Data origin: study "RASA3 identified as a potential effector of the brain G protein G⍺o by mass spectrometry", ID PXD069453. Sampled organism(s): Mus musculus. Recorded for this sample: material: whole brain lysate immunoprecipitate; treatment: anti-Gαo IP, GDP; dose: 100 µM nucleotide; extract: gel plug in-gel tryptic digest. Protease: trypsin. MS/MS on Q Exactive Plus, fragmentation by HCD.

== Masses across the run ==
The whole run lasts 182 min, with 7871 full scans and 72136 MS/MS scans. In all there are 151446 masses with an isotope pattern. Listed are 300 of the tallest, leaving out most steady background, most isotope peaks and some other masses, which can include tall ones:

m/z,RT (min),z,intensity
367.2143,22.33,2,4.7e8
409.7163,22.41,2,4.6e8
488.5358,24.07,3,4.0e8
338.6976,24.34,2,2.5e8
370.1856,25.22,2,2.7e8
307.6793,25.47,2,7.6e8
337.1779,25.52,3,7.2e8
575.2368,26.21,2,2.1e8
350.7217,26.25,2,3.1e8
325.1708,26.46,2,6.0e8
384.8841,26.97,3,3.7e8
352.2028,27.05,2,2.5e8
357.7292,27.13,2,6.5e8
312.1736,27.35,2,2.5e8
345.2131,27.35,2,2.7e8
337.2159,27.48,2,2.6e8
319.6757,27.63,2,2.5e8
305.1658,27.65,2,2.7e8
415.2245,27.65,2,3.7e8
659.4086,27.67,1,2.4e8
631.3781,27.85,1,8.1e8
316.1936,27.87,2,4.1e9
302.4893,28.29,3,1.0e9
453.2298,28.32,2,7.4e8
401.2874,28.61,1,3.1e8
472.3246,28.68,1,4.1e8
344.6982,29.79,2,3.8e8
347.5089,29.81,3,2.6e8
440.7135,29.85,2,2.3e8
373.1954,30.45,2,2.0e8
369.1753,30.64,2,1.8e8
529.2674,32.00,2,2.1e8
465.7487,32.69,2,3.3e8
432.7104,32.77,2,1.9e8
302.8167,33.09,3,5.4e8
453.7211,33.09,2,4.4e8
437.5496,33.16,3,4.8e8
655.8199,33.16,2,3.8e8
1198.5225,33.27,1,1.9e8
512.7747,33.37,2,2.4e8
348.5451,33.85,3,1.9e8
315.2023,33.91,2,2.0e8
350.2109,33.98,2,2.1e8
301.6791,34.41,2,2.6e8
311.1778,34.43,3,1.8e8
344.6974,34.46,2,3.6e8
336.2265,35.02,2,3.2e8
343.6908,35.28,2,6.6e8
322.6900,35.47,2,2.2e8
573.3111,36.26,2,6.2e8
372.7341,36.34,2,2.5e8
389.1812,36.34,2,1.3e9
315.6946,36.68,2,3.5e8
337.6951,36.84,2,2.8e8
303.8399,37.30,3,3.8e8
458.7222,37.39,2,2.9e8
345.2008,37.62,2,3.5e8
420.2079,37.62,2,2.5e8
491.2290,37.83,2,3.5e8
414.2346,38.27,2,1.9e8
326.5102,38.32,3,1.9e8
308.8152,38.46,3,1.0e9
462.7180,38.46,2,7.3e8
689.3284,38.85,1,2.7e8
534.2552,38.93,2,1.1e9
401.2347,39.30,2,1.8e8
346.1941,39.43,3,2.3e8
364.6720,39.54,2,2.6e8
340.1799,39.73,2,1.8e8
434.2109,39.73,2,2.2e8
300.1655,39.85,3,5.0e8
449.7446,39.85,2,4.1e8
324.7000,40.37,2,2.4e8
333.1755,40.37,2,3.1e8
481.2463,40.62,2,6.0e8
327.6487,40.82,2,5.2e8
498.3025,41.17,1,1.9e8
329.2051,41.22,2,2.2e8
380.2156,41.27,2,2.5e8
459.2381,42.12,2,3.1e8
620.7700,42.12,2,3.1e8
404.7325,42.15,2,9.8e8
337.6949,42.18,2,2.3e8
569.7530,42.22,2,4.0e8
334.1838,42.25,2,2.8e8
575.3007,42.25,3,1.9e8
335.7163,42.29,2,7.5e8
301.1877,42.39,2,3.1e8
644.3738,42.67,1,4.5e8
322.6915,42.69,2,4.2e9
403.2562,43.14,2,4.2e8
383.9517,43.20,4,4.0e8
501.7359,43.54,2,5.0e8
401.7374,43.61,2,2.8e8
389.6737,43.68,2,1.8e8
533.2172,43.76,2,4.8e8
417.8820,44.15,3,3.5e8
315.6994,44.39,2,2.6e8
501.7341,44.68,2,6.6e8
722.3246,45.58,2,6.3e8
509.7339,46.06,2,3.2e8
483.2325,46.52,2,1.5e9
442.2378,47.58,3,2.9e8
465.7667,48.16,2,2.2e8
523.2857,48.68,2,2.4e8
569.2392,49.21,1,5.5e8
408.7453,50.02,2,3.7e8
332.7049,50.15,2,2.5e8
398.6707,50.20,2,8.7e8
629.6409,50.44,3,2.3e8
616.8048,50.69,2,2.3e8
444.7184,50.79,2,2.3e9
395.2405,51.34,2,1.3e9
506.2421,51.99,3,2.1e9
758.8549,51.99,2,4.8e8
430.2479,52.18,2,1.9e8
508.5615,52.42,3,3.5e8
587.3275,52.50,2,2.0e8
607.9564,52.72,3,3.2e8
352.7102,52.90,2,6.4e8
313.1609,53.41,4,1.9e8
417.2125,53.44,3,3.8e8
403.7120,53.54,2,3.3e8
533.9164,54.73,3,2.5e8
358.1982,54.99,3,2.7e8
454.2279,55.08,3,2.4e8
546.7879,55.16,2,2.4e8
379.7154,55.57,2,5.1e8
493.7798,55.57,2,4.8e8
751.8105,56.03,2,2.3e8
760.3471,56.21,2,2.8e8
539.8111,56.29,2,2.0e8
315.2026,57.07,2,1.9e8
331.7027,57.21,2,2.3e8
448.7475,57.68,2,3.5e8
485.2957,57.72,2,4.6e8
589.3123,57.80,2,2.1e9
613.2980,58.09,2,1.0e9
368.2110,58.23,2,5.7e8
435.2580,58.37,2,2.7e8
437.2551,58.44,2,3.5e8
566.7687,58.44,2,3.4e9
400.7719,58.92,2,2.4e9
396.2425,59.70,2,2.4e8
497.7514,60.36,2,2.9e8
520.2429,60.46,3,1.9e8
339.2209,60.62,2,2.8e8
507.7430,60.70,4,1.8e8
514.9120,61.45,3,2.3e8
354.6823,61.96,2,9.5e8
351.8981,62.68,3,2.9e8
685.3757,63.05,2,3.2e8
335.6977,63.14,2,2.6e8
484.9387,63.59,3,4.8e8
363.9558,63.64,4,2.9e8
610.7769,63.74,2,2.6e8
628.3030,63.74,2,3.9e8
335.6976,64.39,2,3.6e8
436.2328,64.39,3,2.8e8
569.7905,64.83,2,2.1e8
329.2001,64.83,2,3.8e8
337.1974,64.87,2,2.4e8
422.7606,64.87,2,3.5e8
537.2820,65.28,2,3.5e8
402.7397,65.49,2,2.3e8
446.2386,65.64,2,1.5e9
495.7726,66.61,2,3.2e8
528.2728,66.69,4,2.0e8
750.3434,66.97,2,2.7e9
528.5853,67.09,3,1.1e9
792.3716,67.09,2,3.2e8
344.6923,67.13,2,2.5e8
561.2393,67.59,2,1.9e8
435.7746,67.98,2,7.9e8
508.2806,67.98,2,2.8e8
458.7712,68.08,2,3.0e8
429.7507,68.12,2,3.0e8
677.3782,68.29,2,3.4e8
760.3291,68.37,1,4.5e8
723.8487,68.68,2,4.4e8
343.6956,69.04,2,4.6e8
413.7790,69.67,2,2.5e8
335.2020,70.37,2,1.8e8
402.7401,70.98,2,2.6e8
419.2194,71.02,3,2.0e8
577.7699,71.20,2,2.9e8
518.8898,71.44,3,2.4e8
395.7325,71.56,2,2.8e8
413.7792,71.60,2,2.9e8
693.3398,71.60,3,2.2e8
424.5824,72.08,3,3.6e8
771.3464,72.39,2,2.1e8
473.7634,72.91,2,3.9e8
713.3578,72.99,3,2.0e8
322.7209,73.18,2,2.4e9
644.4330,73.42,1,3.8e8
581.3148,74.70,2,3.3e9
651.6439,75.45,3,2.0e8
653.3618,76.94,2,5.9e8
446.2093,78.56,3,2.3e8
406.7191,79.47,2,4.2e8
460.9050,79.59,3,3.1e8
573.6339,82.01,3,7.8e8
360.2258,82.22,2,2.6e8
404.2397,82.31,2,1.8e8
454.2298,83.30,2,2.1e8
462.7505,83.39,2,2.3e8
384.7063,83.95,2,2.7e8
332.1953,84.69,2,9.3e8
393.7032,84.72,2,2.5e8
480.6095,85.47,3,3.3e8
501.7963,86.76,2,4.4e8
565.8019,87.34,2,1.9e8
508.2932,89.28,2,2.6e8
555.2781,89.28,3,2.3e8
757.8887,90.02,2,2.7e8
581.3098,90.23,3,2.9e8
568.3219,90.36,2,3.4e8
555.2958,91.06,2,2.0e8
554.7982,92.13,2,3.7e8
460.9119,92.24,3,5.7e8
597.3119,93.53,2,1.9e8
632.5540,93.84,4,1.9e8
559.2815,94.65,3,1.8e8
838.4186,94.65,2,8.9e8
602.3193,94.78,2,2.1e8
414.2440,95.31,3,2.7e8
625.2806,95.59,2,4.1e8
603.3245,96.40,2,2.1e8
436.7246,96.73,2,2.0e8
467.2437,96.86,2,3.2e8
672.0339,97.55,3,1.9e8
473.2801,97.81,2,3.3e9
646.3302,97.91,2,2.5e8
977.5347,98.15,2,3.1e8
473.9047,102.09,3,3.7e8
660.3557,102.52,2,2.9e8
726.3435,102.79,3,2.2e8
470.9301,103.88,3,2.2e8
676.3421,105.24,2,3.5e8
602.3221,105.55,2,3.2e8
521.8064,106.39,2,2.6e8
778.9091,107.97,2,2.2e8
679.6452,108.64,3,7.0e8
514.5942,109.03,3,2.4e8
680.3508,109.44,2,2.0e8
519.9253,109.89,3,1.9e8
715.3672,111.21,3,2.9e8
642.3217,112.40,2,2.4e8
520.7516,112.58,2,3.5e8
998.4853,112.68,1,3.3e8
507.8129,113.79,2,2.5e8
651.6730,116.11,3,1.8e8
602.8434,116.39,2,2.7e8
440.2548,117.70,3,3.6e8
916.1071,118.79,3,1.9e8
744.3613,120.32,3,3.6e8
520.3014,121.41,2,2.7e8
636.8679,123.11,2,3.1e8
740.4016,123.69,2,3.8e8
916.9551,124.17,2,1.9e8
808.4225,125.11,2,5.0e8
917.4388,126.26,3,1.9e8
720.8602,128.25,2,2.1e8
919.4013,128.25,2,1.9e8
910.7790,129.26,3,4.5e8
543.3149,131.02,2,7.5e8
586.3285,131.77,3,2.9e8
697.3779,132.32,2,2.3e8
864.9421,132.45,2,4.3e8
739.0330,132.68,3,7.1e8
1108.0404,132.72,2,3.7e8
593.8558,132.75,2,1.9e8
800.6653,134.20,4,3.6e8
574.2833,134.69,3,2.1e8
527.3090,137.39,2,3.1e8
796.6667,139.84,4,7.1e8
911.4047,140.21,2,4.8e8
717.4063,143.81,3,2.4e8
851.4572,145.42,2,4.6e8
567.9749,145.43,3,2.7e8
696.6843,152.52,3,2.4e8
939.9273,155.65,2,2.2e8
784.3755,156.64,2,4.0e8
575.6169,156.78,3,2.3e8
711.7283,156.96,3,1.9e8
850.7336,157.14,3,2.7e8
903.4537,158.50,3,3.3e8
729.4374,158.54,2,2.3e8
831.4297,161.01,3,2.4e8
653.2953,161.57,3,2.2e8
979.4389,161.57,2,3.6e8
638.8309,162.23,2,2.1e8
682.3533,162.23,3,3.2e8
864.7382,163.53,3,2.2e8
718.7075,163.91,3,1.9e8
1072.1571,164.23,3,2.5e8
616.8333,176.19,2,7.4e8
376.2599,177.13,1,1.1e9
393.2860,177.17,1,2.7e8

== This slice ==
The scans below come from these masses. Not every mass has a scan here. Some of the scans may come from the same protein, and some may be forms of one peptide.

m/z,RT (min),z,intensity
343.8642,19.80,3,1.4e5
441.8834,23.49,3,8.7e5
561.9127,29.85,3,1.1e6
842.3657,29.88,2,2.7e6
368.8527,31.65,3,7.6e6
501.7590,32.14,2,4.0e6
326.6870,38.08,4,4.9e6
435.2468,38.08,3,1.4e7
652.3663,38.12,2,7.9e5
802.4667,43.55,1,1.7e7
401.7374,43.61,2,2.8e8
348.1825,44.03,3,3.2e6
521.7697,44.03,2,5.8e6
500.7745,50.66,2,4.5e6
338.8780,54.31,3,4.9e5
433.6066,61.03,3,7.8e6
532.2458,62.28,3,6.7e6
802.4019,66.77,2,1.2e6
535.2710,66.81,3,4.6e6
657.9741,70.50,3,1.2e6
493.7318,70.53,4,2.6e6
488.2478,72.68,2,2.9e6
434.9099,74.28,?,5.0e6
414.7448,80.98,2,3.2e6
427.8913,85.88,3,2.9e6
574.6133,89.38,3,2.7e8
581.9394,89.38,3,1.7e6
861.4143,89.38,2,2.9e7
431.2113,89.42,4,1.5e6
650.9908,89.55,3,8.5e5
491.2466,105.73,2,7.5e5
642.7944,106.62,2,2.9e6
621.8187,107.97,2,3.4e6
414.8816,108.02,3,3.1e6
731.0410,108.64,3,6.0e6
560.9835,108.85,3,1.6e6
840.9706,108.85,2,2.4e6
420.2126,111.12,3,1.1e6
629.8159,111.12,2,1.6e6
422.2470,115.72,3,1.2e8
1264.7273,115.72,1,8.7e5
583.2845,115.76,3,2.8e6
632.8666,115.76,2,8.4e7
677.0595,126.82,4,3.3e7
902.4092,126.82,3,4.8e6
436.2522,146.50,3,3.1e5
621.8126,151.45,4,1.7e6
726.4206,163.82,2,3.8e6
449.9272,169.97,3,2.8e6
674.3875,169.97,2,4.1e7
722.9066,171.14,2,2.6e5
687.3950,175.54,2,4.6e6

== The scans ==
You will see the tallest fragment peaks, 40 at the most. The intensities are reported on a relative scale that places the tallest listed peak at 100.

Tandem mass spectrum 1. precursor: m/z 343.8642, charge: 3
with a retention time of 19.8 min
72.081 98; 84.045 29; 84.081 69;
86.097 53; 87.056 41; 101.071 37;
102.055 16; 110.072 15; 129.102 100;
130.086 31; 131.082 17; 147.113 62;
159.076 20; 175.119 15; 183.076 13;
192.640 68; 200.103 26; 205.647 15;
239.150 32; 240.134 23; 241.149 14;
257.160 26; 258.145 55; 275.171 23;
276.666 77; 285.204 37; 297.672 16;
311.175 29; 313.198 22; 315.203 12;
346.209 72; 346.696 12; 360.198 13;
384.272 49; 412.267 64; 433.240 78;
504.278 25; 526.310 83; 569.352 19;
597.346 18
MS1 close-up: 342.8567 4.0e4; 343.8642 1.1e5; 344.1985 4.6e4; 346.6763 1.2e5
Matched peaks: y1 147.113 | y2 275.171 | y3 346.209 | y4 433.240 | y5 504.278 | b3 313.198 | b4 412.267 | b5 526.310 | b6 597.346 | y1-H2O 129.102 | y1-NH3 130.086 | y2-H2O 257.160 | y2-NH3 258.145 | b2-NH3 239.150 | a3 285.204 | a4 384.272 | a6 569.352 | internal AS-CO 131.082 | internal AS 159.076 | internal AQ 200.103 | V immonium 72.081 | Q-NH3 immonium 84.045 | K-NH3 immonium 84.081 | N immonium 87.056 | Q immonium 101.071
Ranked matches:
#1 VRGVNASAQK - confident, 99%

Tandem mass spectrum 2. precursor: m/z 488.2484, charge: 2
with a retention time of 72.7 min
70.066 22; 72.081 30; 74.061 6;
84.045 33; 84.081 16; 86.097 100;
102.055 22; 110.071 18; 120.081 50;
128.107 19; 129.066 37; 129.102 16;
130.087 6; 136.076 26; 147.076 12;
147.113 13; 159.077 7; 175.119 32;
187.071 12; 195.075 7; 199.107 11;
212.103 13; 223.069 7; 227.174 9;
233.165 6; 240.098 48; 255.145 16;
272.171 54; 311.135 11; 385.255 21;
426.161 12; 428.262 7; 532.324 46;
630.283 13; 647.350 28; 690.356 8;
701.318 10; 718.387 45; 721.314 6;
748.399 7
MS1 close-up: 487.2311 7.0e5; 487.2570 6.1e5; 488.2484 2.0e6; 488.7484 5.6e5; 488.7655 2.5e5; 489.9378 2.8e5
Matched peaks: y1 175.119 | y2 272.171 | y3 385.255 | y4 532.324 | y5 647.350 | y6 718.387 | y2-NH3 255.145 | b2-H2O 240.098 | b3-H2O 311.135 | b4-H2O 426.161 | a1 102.055 | internal AD-CO 159.077 | internal AD 187.071 | P immonium 70.066 | E-H2O immonium 84.045 | L/I immonium 86.097 | F immonium 120.081
Ranked matches:
#1 EQADFLPR - confident, 99%

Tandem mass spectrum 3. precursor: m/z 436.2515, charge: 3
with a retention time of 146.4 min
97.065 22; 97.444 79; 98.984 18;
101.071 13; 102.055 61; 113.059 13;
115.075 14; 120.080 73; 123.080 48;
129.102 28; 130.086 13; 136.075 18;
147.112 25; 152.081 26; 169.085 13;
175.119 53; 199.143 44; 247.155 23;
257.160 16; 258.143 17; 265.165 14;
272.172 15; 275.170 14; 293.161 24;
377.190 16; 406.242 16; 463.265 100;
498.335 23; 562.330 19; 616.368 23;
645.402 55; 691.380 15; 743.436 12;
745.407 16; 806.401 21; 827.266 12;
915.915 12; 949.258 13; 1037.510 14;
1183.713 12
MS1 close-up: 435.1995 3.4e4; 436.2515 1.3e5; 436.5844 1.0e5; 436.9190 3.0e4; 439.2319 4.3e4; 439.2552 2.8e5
Matched peaks: y1 147.112 | y2 275.170 | y5 616.368 | y6 745.407 | b2 293.161 | b3 406.242 | b4 463.265 | b5 562.330 | b6 691.380 | b7 806.401 | y1-H2O 129.102 | y1-NH3 130.086 | y2-H2O 257.160 | y2-NH3 258.143 | a1 152.081 | a2 265.165 | Q immonium 101.071 | E immonium 102.055
Ranked matches:
#1 (ac)-HLLGVEDLLQK - leaning, 80%

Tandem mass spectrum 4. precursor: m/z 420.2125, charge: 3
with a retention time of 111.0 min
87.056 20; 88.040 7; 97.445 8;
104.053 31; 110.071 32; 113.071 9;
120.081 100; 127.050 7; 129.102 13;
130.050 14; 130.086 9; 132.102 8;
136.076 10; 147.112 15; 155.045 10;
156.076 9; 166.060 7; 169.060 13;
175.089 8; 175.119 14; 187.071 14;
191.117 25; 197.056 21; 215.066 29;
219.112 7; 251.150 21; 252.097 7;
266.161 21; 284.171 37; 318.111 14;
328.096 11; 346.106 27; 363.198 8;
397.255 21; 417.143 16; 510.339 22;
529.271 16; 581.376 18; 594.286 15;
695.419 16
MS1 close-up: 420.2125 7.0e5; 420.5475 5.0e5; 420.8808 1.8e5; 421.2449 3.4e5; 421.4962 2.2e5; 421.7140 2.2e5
Matched peaks: y1 147.112 | y2 284.171 | y3 397.255 | y4 510.339 | y5 581.376 | y6 695.419 | b2 215.066 | b3 346.106 | b4 417.143 | y1-H2O 129.102 | y1-NH3 130.086 | y2-H2O 266.161 | b2-H2O 197.056 | b3-H2O 328.096 | a1 130.050 | a2 187.071 | a3 318.111 | internal AF-CO 191.117 | internal AF 219.112 | internal IH 251.150 | N immonium 87.056 | D immonium 88.040 | M immonium 104.053 | H immonium 110.071 | F immonium 120.081
Ranked matches:
#1 (ac)-DGMAFNALIHK - fairly confident, 90%

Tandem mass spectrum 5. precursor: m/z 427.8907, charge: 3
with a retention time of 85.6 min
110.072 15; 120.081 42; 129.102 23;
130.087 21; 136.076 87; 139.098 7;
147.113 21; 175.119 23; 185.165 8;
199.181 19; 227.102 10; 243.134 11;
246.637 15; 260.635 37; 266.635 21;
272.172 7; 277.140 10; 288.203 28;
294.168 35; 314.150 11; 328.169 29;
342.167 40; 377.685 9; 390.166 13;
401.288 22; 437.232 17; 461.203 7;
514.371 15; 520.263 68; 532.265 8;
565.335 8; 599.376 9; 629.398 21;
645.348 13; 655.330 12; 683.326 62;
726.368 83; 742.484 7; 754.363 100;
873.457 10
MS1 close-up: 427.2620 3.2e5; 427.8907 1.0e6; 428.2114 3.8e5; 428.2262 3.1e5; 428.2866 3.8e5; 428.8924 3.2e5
Matched peaks: nothing assigned
Ranked matches: no confident match

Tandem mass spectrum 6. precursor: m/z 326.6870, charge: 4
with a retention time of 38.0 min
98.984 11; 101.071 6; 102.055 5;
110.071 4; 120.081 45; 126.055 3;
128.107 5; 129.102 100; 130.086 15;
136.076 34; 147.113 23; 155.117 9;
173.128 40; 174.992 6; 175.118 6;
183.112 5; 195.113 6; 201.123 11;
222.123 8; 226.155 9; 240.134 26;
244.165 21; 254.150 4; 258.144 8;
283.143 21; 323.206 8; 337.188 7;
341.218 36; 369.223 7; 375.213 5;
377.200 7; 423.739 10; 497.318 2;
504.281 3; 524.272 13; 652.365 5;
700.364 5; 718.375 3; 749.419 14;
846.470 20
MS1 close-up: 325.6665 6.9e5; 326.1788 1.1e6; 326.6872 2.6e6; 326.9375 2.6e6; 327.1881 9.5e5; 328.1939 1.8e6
Matched peaks: y1 147.113 | y3 377.200 | y4 524.272 | y6 749.419 | y6^2 375.213 | y7 846.470 | y7^2 423.739 | b2 201.123 | b6 652.365 | y1-H2O 129.102 | y1-NH3 130.086 | y2-H2O 258.144 | b2-H2O 183.112 | a2 173.128 | internal KPP 323.206 | internal PPKFTE 700.364 | E immonium 102.055 | F immonium 120.081
Ranked matches:
#1 TVEKPPKFTEK - confident, 99%

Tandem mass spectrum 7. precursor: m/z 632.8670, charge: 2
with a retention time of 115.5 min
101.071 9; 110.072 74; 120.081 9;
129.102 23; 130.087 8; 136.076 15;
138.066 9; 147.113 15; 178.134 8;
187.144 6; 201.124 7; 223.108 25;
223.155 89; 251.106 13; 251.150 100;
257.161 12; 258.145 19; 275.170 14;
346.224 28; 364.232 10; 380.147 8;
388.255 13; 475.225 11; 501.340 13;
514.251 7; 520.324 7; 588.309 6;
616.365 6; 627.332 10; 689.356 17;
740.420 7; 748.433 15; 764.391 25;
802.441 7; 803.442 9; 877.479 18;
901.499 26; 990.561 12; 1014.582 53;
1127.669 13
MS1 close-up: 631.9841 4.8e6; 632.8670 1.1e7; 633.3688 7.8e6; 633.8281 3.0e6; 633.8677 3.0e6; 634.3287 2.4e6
Matched peaks: y1 147.113 | y2 275.170 | y3 388.255 | y4 501.340 | y5 616.365 | y8 901.499 | y9 1014.582 | y10 1127.669 | b2 251.150 | b3 364.232 | b5 520.324 | b7 764.391 | b8 877.479 | b9 990.561 | y1-H2O 129.102 | y1-NH3 130.087 | y2-H2O 257.161 | y2-NH3 258.145 | b3-H2O 346.224 | a2 223.155 | Q immonium 101.071 | H immonium 110.072
Ranked matches:
#1 HLLGVEDLLQK - confident, 99%

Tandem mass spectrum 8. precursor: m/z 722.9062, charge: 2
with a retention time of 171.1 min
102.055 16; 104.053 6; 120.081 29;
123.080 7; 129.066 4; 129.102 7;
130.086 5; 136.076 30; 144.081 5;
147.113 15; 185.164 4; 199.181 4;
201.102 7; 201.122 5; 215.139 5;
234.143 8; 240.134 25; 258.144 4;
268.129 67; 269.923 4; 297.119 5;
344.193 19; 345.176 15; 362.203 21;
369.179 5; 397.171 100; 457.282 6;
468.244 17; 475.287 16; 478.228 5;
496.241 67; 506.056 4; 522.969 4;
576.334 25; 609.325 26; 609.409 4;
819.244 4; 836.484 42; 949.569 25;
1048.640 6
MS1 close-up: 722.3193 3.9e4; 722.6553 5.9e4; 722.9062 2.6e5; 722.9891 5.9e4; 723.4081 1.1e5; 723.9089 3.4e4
Matched peaks: y1 147.113 | y2 234.143 | y3 362.203 | y4 475.287 | y5 576.334 | y7 836.484 | y8 949.569 | y9 1048.640 | b3 268.129 | b4 397.171 | b5 496.241 | b6 609.325 | y1-H2O 129.102 | y1-NH3 130.086 | y3-H2O 344.193 | y3-NH3 345.176 | b5-H2O 478.228 | a3 240.134 | a4 369.179 | a5 468.244 | internal TI 215.139 | E immonium 102.055 | F immonium 120.081
Ranked matches:
#1 GN(-nh3)LEVLLFTIQSK - leaning, 70%

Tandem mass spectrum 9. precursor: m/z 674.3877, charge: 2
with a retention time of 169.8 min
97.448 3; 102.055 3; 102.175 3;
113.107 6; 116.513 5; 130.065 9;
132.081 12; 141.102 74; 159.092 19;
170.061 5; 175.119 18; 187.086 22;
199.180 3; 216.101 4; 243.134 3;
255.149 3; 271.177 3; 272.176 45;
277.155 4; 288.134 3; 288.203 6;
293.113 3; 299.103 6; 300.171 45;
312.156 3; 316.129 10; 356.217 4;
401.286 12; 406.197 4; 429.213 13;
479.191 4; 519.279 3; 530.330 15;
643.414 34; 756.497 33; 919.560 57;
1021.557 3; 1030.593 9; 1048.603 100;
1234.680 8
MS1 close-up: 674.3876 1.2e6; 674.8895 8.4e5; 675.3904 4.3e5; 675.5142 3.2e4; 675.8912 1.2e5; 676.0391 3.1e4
Matched peaks: y1 175.119 | y2 288.203 | y3 401.286 | y4 530.330 | y5 643.414 | y6 756.497 | y7 919.560 | y8 1048.603 | y9 1234.680 | b2 300.171 | b3 429.213 | y2-NH3 271.177 | y8-H2O 1030.593 | a2 272.176 | internal LE 243.134 | internal YL 277.155 | internal WE-CO 288.134 | internal EY 293.113 | internal WE 316.129 | internal LLE 356.217 | internal EYL 406.197 | internal WEY 479.191 | internal EYLL 519.279 | E immonium 102.055 | W immonium 159.092
Ranked matches:
#1 LWEYLLELLR - confident, 99%

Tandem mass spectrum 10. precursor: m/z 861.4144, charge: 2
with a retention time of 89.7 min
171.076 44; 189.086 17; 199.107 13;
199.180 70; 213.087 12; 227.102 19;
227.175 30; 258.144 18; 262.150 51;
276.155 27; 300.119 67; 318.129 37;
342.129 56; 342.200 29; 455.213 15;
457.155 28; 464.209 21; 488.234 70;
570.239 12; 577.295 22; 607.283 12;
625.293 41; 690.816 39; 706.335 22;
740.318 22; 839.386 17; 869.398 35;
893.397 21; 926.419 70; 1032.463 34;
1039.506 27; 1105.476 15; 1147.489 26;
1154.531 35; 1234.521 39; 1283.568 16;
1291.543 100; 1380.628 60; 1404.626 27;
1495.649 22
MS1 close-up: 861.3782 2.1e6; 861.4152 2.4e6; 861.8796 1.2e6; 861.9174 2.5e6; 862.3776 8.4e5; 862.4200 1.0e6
Matched peaks: y2 276.155 | y4 488.234 | y5 625.293 | y6 740.318 | y7 839.386 | y8 926.419 | y9 1039.506 | y10 1154.531 | y11 1283.568 | y12 1380.628 | y12^2 690.816 | y13 1495.649 | b2 227.175 | b3 342.200 | y2-H2O 258.144 | y5-H2O 607.283 | a2 199.180 | internal PE-CO 199.107 | internal DP 213.087 | internal PE 227.102 | internal DPE 342.129 | internal LDPE 455.213 | internal DPED 457.155
Ranked matches:
#1 LLDPEDISVDHPDEK - confident, 99%
Apparently also in the isolation window: STELGSDYYELSDSR/2 at m/z 861.38, with b2 189.086 | y2 262.150 | b3 318.129 | y4 464.209 | y5 577.295 | y6 706.335 | y7 869.398 | y8 1032.463 | y9 1147.489 | y10 1234.521 | y11 1291.543 | y12 1404.626

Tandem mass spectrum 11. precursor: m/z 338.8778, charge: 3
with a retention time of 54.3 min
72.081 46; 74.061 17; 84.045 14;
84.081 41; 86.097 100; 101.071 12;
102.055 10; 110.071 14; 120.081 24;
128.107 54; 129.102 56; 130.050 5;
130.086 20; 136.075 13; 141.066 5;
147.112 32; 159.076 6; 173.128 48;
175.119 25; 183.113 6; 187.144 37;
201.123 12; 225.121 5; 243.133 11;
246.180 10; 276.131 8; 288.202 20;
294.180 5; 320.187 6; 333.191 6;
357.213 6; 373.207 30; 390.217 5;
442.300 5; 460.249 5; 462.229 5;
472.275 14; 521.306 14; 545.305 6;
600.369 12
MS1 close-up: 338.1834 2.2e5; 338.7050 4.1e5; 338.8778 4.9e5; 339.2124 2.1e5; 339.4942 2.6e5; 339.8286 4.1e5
Matched peaks: y1 147.112 | y1^2 74.061 | y3 373.207 | y4 472.275 | y5 600.369 | b2 201.123 | y1-H2O 129.102 | y1-NH3 130.086 | b2-H2O 183.113 | a2 173.128 | internal VTIK 442.300 | V immonium 72.081 | E-H2O immonium 84.045 | K-NH3 immonium 84.081 | L/I immonium 86.097 | E immonium 102.055
Ranked matches:
#1 TVTIKVPEK - confident, 99%

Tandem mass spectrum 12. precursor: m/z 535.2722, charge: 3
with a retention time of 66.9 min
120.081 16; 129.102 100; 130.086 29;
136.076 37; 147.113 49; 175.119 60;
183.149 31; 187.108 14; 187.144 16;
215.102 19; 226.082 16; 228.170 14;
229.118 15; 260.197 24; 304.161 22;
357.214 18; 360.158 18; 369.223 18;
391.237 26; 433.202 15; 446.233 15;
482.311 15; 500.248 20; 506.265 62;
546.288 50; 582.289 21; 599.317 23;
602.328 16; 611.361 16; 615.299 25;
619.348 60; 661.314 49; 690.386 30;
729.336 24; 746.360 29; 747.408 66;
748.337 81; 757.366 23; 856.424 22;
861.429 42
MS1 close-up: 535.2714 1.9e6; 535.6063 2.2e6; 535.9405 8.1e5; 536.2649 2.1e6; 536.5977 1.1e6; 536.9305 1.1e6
Matched peaks: y1 147.113 | y2 260.197 | y3 391.237 | y4 506.265 | y5 619.348 | y6 690.386 | y7 747.408 | b2 228.170 | b3 357.214 | b5 615.299 | b6 729.336 | y1-H2O 129.102 | y1-NH3 130.086 | y5-NH3 602.328 | internal IDM 360.158
Ranked matches:
#1 KVEEENQGAIDMIK - confident, 99%

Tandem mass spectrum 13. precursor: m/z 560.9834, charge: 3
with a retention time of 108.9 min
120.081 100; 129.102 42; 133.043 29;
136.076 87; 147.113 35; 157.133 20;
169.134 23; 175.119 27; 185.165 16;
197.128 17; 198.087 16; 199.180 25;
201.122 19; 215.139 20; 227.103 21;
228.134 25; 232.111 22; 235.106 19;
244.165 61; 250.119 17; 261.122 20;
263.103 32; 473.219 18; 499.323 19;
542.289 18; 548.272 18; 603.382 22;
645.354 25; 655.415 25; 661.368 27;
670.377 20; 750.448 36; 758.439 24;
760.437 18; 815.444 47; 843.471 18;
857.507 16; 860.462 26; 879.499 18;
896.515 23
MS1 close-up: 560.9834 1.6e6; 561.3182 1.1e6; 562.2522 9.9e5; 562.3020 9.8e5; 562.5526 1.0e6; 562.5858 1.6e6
Matched peaks: y1 147.113 | y2 244.165 | y5 499.323 | y7 655.415 | y8 815.444 | b2 215.139 | b6 670.377 | y1-H2O 129.102 | b2-H2O 197.128 | C(cam) immonium 133.043
Ranked matches:
#1 ITVQVEPVC(cam)GVGVVPK - fairly confident, 90%

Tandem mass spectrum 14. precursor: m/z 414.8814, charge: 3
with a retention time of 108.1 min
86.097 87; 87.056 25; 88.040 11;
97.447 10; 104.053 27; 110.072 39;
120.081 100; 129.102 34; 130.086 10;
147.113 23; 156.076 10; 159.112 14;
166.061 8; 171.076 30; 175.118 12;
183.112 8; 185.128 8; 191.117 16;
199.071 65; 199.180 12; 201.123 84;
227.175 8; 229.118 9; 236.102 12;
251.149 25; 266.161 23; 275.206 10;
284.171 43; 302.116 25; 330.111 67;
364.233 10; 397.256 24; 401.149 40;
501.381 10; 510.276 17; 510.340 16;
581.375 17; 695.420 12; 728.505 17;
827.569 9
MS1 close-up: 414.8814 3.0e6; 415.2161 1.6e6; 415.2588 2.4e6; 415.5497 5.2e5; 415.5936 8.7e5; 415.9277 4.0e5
Relative to scan 4, this peptide measures about 15.99 Da lighter. Shared peaks include that scan's y1, y2, y3, y4, y5 and y6. Moved by the same mass: that scan's b2 to 199.071, b3 to 330.111, b4 to 401.149.
Matched peaks: y1 147.113 | y2 284.171 | y3 397.256 | y4 510.340 | y5 581.375 | y6 695.420 | b2 199.071 | b3 330.111 | b4 401.149 | y1-H2O 129.102 | y1-NH3 130.086 | y2-H2O 266.161 | a2 171.076 | a3 302.116 | internal AL 185.128 | internal LI-CO 199.180 | internal LI 227.175 | internal IH 251.149 | internal LIH 364.233 | L/I immonium 86.097 | N immonium 87.056 | D immonium 88.040 | M immonium 104.053 | H immonium 110.072 | F immonium 120.081
Ranked matches:
#1 (+26)-DGMAFNALIHK - fairly confident, 90%

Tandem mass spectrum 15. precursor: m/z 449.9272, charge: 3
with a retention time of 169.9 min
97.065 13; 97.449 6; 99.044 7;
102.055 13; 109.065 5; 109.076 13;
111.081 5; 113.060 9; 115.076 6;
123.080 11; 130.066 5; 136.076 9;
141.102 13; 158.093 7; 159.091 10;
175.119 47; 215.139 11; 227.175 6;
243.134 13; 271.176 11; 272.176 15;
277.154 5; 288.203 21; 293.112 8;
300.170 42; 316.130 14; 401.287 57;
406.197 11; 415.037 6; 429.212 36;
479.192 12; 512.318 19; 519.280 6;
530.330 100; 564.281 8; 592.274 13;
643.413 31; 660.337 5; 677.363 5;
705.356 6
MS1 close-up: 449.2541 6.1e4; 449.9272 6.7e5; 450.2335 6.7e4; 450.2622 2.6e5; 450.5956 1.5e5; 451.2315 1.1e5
Same neutral mass as scan 9, at another charge and at about the same time. Shared peaks include that scan's b2, b3, y1, y2, y3, y4 and y5.
Matched peaks: y1 175.119 | y2 288.203 | y3 401.287 | y4 530.330 | y5 643.413 | b2 300.170 | b3 429.212 | b4 592.274 | b5 705.356 | y1-NH3 158.093 | y2-NH3 271.176 | y4-H2O 512.318 | a2 272.176 | a4 564.281 | a5 677.363 | internal LE-CO 215.139 | internal LL 227.175 | internal LE 243.134 | internal YL 277.154 | internal EY 293.112 | internal WE 316.130 | internal EYL 406.197 | internal WEY 479.192 | internal EYLL 519.280 | E immonium 102.055 | Y immonium 136.076 | W immonium 159.091
Ranked matches:
#1 LWEYLLELLR - confident, 99%

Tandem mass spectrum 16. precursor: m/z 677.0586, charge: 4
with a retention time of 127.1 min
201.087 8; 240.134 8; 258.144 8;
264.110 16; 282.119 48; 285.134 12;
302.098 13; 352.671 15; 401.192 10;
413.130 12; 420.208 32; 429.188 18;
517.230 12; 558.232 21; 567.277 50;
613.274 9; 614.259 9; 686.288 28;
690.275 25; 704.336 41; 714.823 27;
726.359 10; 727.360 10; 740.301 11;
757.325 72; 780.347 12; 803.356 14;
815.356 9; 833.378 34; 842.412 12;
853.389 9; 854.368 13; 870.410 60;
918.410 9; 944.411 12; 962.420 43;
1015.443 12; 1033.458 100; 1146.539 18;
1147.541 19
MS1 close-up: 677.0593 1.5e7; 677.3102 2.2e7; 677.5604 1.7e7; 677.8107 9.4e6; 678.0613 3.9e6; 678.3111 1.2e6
Matched peaks: y4 420.208 | y5 567.277 | y6 704.336 | y6^2 352.671 | y7 833.378 | y8 962.420 | y9 1033.458 | y9^2 517.230 | y10 1146.539 | y15^2 854.368 | y16^2 918.410 | b3 282.119 | b4 429.188 | b5 558.232 | b6 686.288 | b7 757.325 | b8 870.410 | b13^2 714.823 | b14^2 780.347 | y2-H2O 258.144 | y8-H2O 944.411 | y9-H2O 1015.443 | b3-H2O 264.110 | b7-NH3 740.301 | b8-NH3 853.389 | a4 401.192 | a8 842.412 | internal AE 201.087 | internal HF 285.134 | internal GED 302.098 | y10 M+1 1147.541
Ranked matches:
#1 SGHFEQAIKEGEDMIAEEHFGSEK - confident, 99%

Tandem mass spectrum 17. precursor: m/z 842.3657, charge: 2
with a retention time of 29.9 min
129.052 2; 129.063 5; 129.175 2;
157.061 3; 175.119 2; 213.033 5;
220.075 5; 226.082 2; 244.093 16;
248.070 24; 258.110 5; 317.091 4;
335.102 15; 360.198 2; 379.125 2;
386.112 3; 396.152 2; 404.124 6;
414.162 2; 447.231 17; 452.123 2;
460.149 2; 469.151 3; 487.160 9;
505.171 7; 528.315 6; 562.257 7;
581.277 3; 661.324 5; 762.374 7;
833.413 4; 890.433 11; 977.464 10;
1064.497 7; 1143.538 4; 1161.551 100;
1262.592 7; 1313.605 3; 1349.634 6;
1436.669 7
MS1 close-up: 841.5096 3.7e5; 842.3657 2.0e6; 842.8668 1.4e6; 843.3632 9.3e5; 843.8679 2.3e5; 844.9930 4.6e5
Matched peaks: y1 175.119 | y3 360.198 | y4 447.231 | y5 562.257 | y6 661.324 | y7 762.374 | y8 833.413 | y9 890.433 | y10 977.464 | y11 1064.497 | y12 1161.551 | y12^2 581.277 | y13 1262.592 | y14 1349.634 | y15 1436.669 | b2 248.070 | b3 335.102 | y12-H2O 1143.538 | b3-H2O 317.091 | b4-H2O 404.124 | b5-H2O 505.171 | a2 220.075
Ranked matches:
#1 SC(cam)SSTPSSGATVDSGQR - confident, 99%

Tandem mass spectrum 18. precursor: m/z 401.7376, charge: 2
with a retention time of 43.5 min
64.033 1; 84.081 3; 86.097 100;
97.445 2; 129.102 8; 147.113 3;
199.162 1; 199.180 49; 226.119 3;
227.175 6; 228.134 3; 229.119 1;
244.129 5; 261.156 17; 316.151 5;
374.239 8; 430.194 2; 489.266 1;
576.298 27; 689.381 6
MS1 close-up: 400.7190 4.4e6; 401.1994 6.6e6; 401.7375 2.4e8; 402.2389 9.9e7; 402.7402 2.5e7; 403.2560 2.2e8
Matched peaks: y1 147.113 | y2 261.156 | y3 374.239 | y4 489.266 | y5 576.298 | y6 689.381 | b2 227.175 | y1-H2O 129.102 | y2-NH3 244.129 | a2 199.180 | internal IN 228.134 | internal DI 229.119 | internal ISD 316.151 | internal SDIN 430.194 | K-NH3 immonium 84.081 | L/I immonium 86.097
Ranked matches:
#1 LISDINK - confident, 98%

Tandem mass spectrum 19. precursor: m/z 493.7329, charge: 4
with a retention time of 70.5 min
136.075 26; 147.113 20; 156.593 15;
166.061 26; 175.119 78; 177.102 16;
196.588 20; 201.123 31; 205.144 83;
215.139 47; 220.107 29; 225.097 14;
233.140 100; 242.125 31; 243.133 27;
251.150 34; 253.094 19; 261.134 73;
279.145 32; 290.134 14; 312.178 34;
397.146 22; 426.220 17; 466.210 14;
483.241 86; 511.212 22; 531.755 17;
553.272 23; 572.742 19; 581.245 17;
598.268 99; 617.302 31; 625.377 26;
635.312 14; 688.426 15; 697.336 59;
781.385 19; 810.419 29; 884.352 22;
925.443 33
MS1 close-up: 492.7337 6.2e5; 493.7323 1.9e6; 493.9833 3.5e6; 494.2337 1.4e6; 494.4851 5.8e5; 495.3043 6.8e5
Matched peaks: y1 175.119 | y2 312.178 | y2^2 156.593 | y3 426.220 | y4 483.241 | y4^2 242.125 | y5 598.268 | y6 697.336 | y7 810.419 | y8 925.443 | y9^2 531.755 | b2 279.145 | b5 635.312 | y4-NH3 466.210 | y5-NH3 581.245 | b2-H2O 261.134 | b5-H2O 617.302 | b10-H2O^2 572.742 | a2 251.150 | internal LE-CO 215.139 | internal SH 225.097 | internal LE 243.133 | internal HD 253.094 | internal GSHD 397.146
Ranked matches:
#1 (ac)-VHLENMGSHDIVDGNHR - fairly confident, 90%

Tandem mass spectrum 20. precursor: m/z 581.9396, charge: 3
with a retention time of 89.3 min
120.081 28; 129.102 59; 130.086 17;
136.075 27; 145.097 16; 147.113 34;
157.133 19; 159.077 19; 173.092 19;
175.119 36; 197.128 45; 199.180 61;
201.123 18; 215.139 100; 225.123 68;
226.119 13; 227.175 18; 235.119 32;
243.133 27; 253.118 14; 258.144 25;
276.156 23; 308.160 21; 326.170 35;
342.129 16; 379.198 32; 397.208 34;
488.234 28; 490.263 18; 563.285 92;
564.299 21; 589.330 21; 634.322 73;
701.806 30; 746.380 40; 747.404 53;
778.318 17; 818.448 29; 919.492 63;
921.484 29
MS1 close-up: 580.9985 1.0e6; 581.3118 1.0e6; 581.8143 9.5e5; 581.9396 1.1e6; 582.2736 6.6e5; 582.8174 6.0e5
Matched peaks: y1 147.113 | y2 276.156 | y4 488.234 | y12^2 701.806 | b2 227.175 | y1-H2O 129.102 | y1-NH3 130.086 | y2-H2O 258.144 | a2 199.180
Ranked matches:
#1 LLDPEDISVDHPDEK plus a sodium ion in place of a proton (+21.982 Da), site not determined - tentative, 40%

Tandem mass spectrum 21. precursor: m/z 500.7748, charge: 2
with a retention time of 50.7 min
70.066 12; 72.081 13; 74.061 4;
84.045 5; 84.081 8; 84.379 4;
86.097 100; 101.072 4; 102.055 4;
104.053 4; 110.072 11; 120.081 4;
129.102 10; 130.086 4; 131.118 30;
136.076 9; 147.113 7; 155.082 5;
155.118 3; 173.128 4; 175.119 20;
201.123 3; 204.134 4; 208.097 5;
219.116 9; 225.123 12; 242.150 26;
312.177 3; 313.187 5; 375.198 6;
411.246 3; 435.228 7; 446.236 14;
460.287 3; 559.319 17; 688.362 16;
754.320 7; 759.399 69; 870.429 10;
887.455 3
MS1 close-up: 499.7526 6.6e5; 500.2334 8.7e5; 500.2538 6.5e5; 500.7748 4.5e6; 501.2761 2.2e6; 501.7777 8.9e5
Matched peaks: y1 175.119 | y3 375.198 | y4 446.236 | y5 559.319 | y6 688.362 | y7 759.399 | y8 887.455 | b2 242.150 | b3 313.187 | y8-NH3 870.429 | y8-H2O^2 435.228 | b2-NH3 225.123 | E-H2O immonium 84.045 | L/I immonium 86.097 | Q immonium 101.072 | E immonium 102.055
Ranked matches:
#1 LQAELAAER - confident, 99%

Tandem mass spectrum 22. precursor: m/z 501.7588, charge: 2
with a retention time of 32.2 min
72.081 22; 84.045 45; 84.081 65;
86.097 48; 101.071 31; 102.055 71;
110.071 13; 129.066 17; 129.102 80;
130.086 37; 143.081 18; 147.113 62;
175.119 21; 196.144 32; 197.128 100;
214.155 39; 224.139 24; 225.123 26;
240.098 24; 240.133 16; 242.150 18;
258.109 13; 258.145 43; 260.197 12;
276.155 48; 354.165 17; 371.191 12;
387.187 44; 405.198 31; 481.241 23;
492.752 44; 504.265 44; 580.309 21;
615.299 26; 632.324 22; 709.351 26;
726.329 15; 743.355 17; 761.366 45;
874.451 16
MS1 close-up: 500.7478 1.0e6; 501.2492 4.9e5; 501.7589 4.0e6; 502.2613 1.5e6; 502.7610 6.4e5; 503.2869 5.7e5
Matched peaks: y1 147.113 | y2 276.155 | y3 405.198 | y4 504.265 | y5 632.324 | y6 761.366 | y7 874.451 | b2 242.150 | b3 371.191 | y1-H2O 129.102 | y1-NH3 130.086 | y2-H2O 258.145 | y3-H2O 387.187 | y5-NH3 615.299 | y6-H2O 743.355 | b2-H2O 224.139 | b2-NH3 225.123 | b3-NH3 354.165 | b4-H2O 481.241 | b5-H2O 580.309 | b6-H2O 709.351 | a1 101.071 | a2 214.155 | precursor-H2O^2 492.752 | internal EQ-H2O 240.098 | internal EQ 258.109 | V immonium 72.081 | E-H2O immonium 84.045 | K-NH3 immonium 84.081 | L/I immonium 86.097 | E immonium 102.055
Ranked matches:
#1 QLEQVEEK - confident, 99%

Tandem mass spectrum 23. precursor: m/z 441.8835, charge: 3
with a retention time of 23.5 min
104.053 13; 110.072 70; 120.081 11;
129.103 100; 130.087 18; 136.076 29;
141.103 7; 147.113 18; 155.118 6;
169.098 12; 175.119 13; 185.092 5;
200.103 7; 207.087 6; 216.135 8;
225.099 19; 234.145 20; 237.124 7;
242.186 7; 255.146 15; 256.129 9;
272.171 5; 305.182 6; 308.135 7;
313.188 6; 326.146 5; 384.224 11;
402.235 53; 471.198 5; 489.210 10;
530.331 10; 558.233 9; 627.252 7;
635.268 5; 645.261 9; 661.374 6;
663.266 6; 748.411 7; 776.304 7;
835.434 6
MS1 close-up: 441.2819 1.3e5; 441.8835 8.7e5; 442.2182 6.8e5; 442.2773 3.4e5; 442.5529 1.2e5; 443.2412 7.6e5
Matched peaks: y1 147.113 | y2 234.145 | y3 305.182 | y4 402.235 | y5 530.331 | y6 661.374 | y7 748.411 | y8 835.434 | b2 225.099 | b3 326.146 | b4 489.210 | y1-H2O 129.103 | y1-NH3 130.087 | y2-H2O 216.135 | y4-H2O 384.224 | b2-H2O 207.087 | b3-H2O 308.135 | b4-H2O 471.198 | b5-H2O 558.233 | b6-H2O 645.261 | b7-H2O 776.304 | internal PA-CO 141.103 | internal PA 169.098 | internal PAS 256.129 | M immonium 104.053 | H immonium 110.072 | Y immonium 136.076
Ranked matches:
#1 HSTYSSMKPASK - confident, 99%

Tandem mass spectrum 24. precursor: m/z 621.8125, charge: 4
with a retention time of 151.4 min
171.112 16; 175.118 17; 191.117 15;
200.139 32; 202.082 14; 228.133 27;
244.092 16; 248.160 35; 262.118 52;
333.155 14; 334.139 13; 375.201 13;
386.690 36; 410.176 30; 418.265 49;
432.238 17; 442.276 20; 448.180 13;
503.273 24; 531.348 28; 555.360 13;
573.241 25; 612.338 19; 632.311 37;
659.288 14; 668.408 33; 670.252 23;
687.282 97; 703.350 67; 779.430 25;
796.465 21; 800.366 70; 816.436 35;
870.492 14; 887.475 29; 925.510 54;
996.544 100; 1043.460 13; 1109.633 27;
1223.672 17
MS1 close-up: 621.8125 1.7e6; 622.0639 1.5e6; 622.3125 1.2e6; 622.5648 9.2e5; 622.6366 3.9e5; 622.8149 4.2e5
Matched peaks: y2 248.160 | y4 418.265 | y5 531.348 | y6 668.408 | y7 796.465 | y8 925.510 | y9 996.544 | y10 1109.633 | y11 1223.672 | y11^2 612.338 | b2 202.082 | b4 410.176 | b5 573.241 | b6 687.282 | b7 800.366 | b9 1043.460 | b6-NH3 670.252 | a6 659.288 | internal LG 171.112 | internal NL-CO 200.139 | internal NL 228.133 | internal QN(deam) 244.092 | internal FN 262.118 | internal AFN 333.155 | internal N(deam)AF 334.139 | internal FNL 375.201 | internal N(deam)AFN 448.180
Ranked matches:
#1 SNAHYNLQN(deam)AFNLAEQHLGLTK - leaning, 70%
#2 SNAHYNLQ(deam)NAFNLAEQHLGLTK - doubtful, 30%
These differ only in where the modification sits.

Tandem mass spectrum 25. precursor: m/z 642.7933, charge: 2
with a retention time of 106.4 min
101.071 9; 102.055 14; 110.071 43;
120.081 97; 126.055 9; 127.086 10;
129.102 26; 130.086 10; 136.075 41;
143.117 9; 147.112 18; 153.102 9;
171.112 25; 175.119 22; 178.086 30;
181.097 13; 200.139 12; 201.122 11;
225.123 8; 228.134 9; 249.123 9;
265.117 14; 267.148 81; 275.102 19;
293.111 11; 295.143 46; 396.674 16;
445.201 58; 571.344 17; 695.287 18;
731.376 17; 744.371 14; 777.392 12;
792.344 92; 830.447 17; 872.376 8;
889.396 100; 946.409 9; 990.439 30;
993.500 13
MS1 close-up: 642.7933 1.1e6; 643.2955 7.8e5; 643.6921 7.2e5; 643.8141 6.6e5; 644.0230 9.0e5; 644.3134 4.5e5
Matched peaks: y1 175.119 | y5 695.287 | y6 792.344 | y6^2 396.674 | y7 889.396 | y7^2 445.201 | y8 990.439 | b2 295.143 | y7-NH3 872.376 | a2 267.148 | internal FT 249.123 | F immonium 120.081
Ranked matches:
#1 FFTPPSC(cam)WSR - confident, 99%

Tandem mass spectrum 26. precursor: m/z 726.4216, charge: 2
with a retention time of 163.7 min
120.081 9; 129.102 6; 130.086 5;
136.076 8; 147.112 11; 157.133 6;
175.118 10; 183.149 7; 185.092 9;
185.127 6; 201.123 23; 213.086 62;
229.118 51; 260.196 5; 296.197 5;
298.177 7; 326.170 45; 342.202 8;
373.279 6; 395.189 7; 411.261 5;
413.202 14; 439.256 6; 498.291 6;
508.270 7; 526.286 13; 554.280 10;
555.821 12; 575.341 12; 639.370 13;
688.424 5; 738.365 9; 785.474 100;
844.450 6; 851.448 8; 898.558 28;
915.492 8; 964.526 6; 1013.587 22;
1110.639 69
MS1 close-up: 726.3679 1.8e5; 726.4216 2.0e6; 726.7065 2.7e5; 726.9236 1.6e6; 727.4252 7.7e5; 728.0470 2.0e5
Matched peaks: y1 147.112 | y2 260.196 | y3 373.279 | y5 575.341 | y6 688.424 | y7 785.474 | y8 898.558 | y9 1013.587 | y10 1110.639 | y10^2 555.821 | b2 229.118 | b3 342.202 | b4 439.256 | b5 554.280 | b9 964.526 | y1-H2O 129.102 | y1-NH3 130.086 | y9-H2O^2 498.291 | a2 201.123 | a4 411.261 | a5 526.286 | internal PD-CO 185.092 | internal PD 213.086 | internal PLS 298.177 | internal DLP 326.170 | internal PLSD 413.202 | internal PLSDLL 639.370
Ranked matches:
#1 LDLPDLPLSDLLK - confident, 99%

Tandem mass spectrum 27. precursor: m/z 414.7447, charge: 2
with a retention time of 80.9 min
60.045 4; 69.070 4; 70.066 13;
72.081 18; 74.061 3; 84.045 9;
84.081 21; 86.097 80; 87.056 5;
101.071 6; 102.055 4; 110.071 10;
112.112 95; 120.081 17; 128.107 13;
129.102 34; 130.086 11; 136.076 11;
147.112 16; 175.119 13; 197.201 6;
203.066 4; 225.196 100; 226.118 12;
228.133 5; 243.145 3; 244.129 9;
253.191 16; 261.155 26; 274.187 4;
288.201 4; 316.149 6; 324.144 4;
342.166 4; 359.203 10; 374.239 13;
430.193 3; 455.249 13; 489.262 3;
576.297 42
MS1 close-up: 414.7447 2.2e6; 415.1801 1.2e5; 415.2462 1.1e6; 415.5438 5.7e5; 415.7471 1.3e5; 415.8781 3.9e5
Against scan 18, this peptide measures about 26.01 Da heavier. Shared peaks include that scan's y1, y2, y3, y4 and y5. Moved by the same mass: that scan's b2 to 253.191.
Matched peaks: y1 147.112 | y2 261.155 | y3 374.239 | y4 489.262 | y5 576.297 | b2 253.191 | b4 455.249 | y1-H2O 129.102 | y1-NH3 130.086 | y2-H2O 243.145 | y2-NH3 244.129 | a1 112.112 | a2 225.196 | internal SD 203.066 | internal IN 228.133 | internal ISD 316.149 | internal SDIN 430.193 | S immonium 60.045 | K-NH3 immonium 84.081 | L/I immonium 86.097 | N immonium 87.056
Ranked matches:
#1 (+26)-LISDINK - fairly confident, 85%

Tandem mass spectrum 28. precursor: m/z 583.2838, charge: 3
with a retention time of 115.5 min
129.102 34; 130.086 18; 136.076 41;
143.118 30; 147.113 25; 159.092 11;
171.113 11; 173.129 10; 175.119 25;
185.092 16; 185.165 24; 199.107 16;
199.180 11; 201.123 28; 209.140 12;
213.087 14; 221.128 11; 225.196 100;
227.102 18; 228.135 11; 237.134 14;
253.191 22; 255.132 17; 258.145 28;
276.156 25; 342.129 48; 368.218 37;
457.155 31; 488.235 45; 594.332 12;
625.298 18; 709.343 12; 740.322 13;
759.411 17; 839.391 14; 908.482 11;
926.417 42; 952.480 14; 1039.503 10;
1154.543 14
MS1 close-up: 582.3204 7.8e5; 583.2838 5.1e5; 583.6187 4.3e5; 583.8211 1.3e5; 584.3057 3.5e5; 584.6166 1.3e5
Against scan 10, the neutral mass is about 26.02 Da heavier. The peaks in common include that scan's y2, y4, y5, y6, y7, y8, y9 and y10. Moved by the same mass: scan 10's b2 to 253.191, b3 to 368.218.
Matched peaks: y1 147.113 | y2 276.156 | y4 488.235 | y5 625.298 | y6 740.322 | y7 839.391 | y8 926.417 | y9 1039.503 | y10 1154.543 | b2 253.191 | b3 368.218 | b6 709.343 | y1-H2O 129.102 | y1-NH3 130.086 | y2-H2O 258.145 | a2 225.196 | internal IS-CO 173.129 | internal DP-CO 185.092 | internal PE-CO 199.107 | internal IS 201.123 | internal DP 213.087 | internal PE 227.102 | internal DPE 342.129 | internal DPED 457.155
Ranked matches:
#1 (+26)-LLDPEDISVDHPDEK - fairly confident, 90%

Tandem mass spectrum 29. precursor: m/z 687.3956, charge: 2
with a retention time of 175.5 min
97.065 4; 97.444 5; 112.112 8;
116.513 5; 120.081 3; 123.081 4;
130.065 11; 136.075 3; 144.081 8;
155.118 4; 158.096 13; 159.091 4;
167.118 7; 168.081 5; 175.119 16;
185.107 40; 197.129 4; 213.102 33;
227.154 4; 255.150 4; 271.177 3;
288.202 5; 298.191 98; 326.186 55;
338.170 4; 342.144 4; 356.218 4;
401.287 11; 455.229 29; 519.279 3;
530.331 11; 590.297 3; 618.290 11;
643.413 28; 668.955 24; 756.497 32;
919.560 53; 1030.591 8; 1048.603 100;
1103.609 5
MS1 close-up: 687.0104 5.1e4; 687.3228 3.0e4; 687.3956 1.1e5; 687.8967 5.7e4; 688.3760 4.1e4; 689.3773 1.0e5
Compared with scan 9, the neutral mass is about 26.02 Da heavier. Shared peaks include that scan's y1, y2, y3, y4, y5, y6, y7 and y8. Moved by the same mass: that scan's b2 to 326.186, b3 to 455.229.
Matched peaks: y1 175.119 | y2 288.202 | y3 401.287 | y4 530.331 | y5 643.413 | y6 756.497 | y7 919.560 | y8 1048.603 | b2 326.186 | b3 455.229 | b4 618.290 | y2-NH3 271.177 | y8-H2O 1030.591 | a1 112.112 | a2 298.191 | a4 590.297 | internal LLE 356.218 | internal EYLL 519.279 | Y immonium 136.075 | W immonium 159.091
Ranked matches:
#1 (+26)-LWEYLLELLR - leaning, 80%

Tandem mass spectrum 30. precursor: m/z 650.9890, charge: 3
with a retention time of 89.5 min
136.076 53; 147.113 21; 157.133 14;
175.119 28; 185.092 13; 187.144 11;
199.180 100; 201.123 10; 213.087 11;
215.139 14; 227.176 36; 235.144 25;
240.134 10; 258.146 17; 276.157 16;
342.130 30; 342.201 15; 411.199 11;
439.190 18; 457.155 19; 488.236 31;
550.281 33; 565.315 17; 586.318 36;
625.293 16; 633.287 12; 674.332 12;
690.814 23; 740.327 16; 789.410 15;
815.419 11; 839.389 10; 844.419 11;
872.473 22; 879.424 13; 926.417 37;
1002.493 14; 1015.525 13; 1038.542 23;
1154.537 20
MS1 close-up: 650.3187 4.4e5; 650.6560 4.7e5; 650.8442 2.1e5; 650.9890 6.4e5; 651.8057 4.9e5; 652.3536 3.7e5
Relative to scan 10, the neutral mass is about 229.13 Da heavier. Recurring here: scan 10's y2, y4, y5, y6, y7, y8, y10 and y12^2.
Matched peaks: y1 147.113 | y2 276.157 | y4 488.236 | y5 625.293 | y6 740.327 | y7 839.389 | y8 926.417 | y10 1154.537 | y12^2 690.814 | y2-H2O 258.146 | y7-H2O^2 411.199 | y11-H2O^2 633.287 | internal DPE 342.130 | internal LLD 342.201 | internal DPED 457.155
Ranked matches:
#1 TKLLDPEDISVDHPDEK - fairly confident, 90%

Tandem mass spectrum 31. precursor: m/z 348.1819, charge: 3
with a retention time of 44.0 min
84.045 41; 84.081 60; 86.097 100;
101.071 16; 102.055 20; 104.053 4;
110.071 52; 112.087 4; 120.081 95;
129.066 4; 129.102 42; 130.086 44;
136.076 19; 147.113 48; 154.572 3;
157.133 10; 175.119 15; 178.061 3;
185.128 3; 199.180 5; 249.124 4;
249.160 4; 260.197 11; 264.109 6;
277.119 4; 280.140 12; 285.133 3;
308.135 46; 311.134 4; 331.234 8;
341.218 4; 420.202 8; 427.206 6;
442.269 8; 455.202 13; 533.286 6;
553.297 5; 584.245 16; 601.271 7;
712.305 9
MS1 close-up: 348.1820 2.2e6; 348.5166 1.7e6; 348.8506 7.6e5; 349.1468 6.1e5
Matched peaks: y1 147.113 | y2 260.197 | y3 331.234 | b3 308.135 | b3^2 154.572 | b4 455.202 | b5 584.245 | b6 712.305 | y1-H2O 129.102 | y1-NH3 130.086 | y4-NH3 442.269 | a3 280.140 | a4 427.206 | internal AI-CO 157.133 | internal AI 185.128 | internal FE-CO 249.124 | internal FE 277.119 | internal HF 285.133 | E-H2O immonium 84.045 | K-NH3 immonium 84.081 | L/I immonium 86.097 | Q immonium 101.071 | E immonium 102.055 | H immonium 110.071 | F immonium 120.081
Ranked matches:
#1 (+26)-SGHFEQAIK - fairly confident, 85%

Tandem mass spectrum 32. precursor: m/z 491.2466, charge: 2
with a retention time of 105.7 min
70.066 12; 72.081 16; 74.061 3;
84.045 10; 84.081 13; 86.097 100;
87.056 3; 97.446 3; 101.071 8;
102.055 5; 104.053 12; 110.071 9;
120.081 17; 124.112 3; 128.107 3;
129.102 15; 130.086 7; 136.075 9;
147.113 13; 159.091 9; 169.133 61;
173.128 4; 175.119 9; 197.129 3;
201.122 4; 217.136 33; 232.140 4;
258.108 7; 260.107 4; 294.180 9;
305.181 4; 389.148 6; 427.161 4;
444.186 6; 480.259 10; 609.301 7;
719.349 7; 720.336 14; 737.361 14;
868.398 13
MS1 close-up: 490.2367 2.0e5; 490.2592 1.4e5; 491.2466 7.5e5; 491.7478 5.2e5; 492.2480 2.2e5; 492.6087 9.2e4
Matched peaks: y1 147.113 | y2 294.180 | y3 480.259 | y4 609.301 | y5 737.361 | y6 868.398 | y1-H2O 129.102 | y1-NH3 130.086 | y5-H2O 719.349 | y5-NH3 720.336 | a2 217.136 | internal QE 258.108 | internal MQ 260.107 | internal MQE 389.148 | internal QEW 444.186 | E-H2O immonium 84.045 | K-NH3 immonium 84.081 | L/I immonium 86.097 | Q immonium 101.071 | E immonium 102.055 | M immonium 104.053 | F immonium 120.081 | W immonium 159.091
Ranked matches:
#1 LMQEWFK - confident, 99%

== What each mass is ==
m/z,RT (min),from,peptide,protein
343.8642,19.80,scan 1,VRGVNASAQK,Sptbn1
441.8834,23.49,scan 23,HSTYSSMKPASK,Specc1
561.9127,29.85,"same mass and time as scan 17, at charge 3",SC(cam)SSTPSSGATVDSGQR,Mical3
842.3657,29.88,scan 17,SC(cam)SSTPSSGATVDSGQR,Mical3
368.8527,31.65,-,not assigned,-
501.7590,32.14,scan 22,QLEQVEEK,Mical3
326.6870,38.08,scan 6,TVEKPPKFTEK,Sptbn1
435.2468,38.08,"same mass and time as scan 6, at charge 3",TVEKPPKFTEK,Sptbn1
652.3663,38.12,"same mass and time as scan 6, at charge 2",TVEKPPKFTEK,Sptbn1
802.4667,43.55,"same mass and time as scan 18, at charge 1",LISDINK,Sptbn1 (or a close relative)
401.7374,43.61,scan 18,LISDINK,Sptbn1 (or a close relative)
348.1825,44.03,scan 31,(+26)-SGHFEQAIK,Sptbn1
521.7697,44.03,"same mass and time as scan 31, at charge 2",(+26)-SGHFEQAIK,Sptbn1
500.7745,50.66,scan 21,LQAELAAER,Lzts3
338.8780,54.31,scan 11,TVTIKVPEK,Aldh1b1
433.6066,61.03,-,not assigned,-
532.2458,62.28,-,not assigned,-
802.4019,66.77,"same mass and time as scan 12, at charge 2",KVEEENQGAIDMIK,Specc1
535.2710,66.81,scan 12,KVEEENQGAIDMIK,Specc1
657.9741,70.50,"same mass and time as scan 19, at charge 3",(ac)-VHLENMGSHDIVDGNHR,Sptbn1 (or a close relative)
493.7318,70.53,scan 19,(ac)-VHLENMGSHDIVDGNHR,Sptbn1 (or a close relative)
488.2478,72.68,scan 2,EQADFLPR,Lzts3
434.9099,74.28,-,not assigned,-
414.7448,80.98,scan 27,(+26)-LISDINK,Sptbn1 (or a close relative)
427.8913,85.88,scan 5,not assigned,-
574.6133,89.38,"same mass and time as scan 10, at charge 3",LLDPEDISVDHPDEK,Sptbn1
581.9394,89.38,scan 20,LLDPEDISVDHPDEK with a sodium ion in place of a proton (+21.982 Da) (unlocalised) (only a guess),"Sptbn1, if the peptide is right"
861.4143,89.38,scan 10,LLDPEDISVDHPDEK,Sptbn1
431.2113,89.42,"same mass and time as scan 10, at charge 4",LLDPEDISVDHPDEK,Sptbn1
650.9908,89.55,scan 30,TKLLDPEDISVDHPDEK,Sptbn1
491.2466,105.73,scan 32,LMQEWFK,Mical3
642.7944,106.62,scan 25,FFTPPSC(cam)WSR,Mical3
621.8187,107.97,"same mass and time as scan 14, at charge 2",(+26)-DGMAFNALIHK,Sptbn1
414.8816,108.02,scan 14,(+26)-DGMAFNALIHK,Sptbn1
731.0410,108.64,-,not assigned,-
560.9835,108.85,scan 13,ITVQVEPVC(cam)GVGVVPK,Pip5k1c
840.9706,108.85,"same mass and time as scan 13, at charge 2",ITVQVEPVC(cam)GVGVVPK,Pip5k1c
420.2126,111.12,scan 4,(ac)-DGMAFNALIHK,Sptbn1
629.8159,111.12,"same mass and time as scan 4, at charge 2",(ac)-DGMAFNALIHK,Sptbn1
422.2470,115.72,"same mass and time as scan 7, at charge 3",HLLGVEDLLQK,Sptbn1
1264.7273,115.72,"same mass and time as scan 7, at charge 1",HLLGVEDLLQK,Sptbn1
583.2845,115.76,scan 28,(+26)-LLDPEDISVDHPDEK,Sptbn1
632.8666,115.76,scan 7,HLLGVEDLLQK,Sptbn1
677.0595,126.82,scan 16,SGHFEQAIKEGEDMIAEEHFGSEK,Sptbn1
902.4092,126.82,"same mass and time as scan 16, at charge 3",SGHFEQAIKEGEDMIAEEHFGSEK,Sptbn1
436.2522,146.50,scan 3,(ac)-HLLGVEDLLQK (uncertain),"Sptbn1, if the peptide is right"
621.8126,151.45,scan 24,SNAHYNLQN(deam)AFNLAEQHLGLTK (site uncertain),Sptbn1
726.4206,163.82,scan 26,LDLPDLPLSDLLK,Specc1
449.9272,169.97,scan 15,LWEYLLELLR,Sptbn1
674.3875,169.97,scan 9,LWEYLLELLR,Sptbn1
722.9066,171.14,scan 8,GN(-nh3)LEVLLFTIQSK (uncertain),"Sptbn1, if the peptide is right"
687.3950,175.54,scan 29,(+26)-LWEYLLELLR (uncertain),"Sptbn1, if the peptide is right"

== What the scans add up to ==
- Scans 1, 4, 6, 7, 9, 10, 14, 15, 16, 18, 19, 24, 27, 28, 30 and 31: 12 peptides of Spectrin beta chain, non-erythrocytic 1 (Sptbn1, Q62261). These scans cover residues 128-144, 204-214, 228-264, 349-359, 388-394, 509-518, 559-569, 584-593 and 691-714 of its 2363 residues. 2 of the peptides could also come from a close relative. Scans 3, 8, 20 and 29 may belong here too.
- Scans 2 and 21: 2 peptides of Leucine zipper putative tumor suppressor 3 (Lzts3, A2AHG0). These scans cover residues 454-461 and 607-615 of its 700 residues.
- Scans 12, 23 and 26: 3 peptides of Cytospin-B (Specc1, Q5SXY1). These scans cover residues 496-509, 868-879 and 885-897 of its 1067 residues.
- Scans 17, 22, 25 and 32: 4 peptides of [F-actin]-monooxygenase MICAL3 (Mical3, Q8CJ19). These scans cover residues 1543-1552, 1750-1766, 1848-1855 and 1884-1890 of its 1993 residues.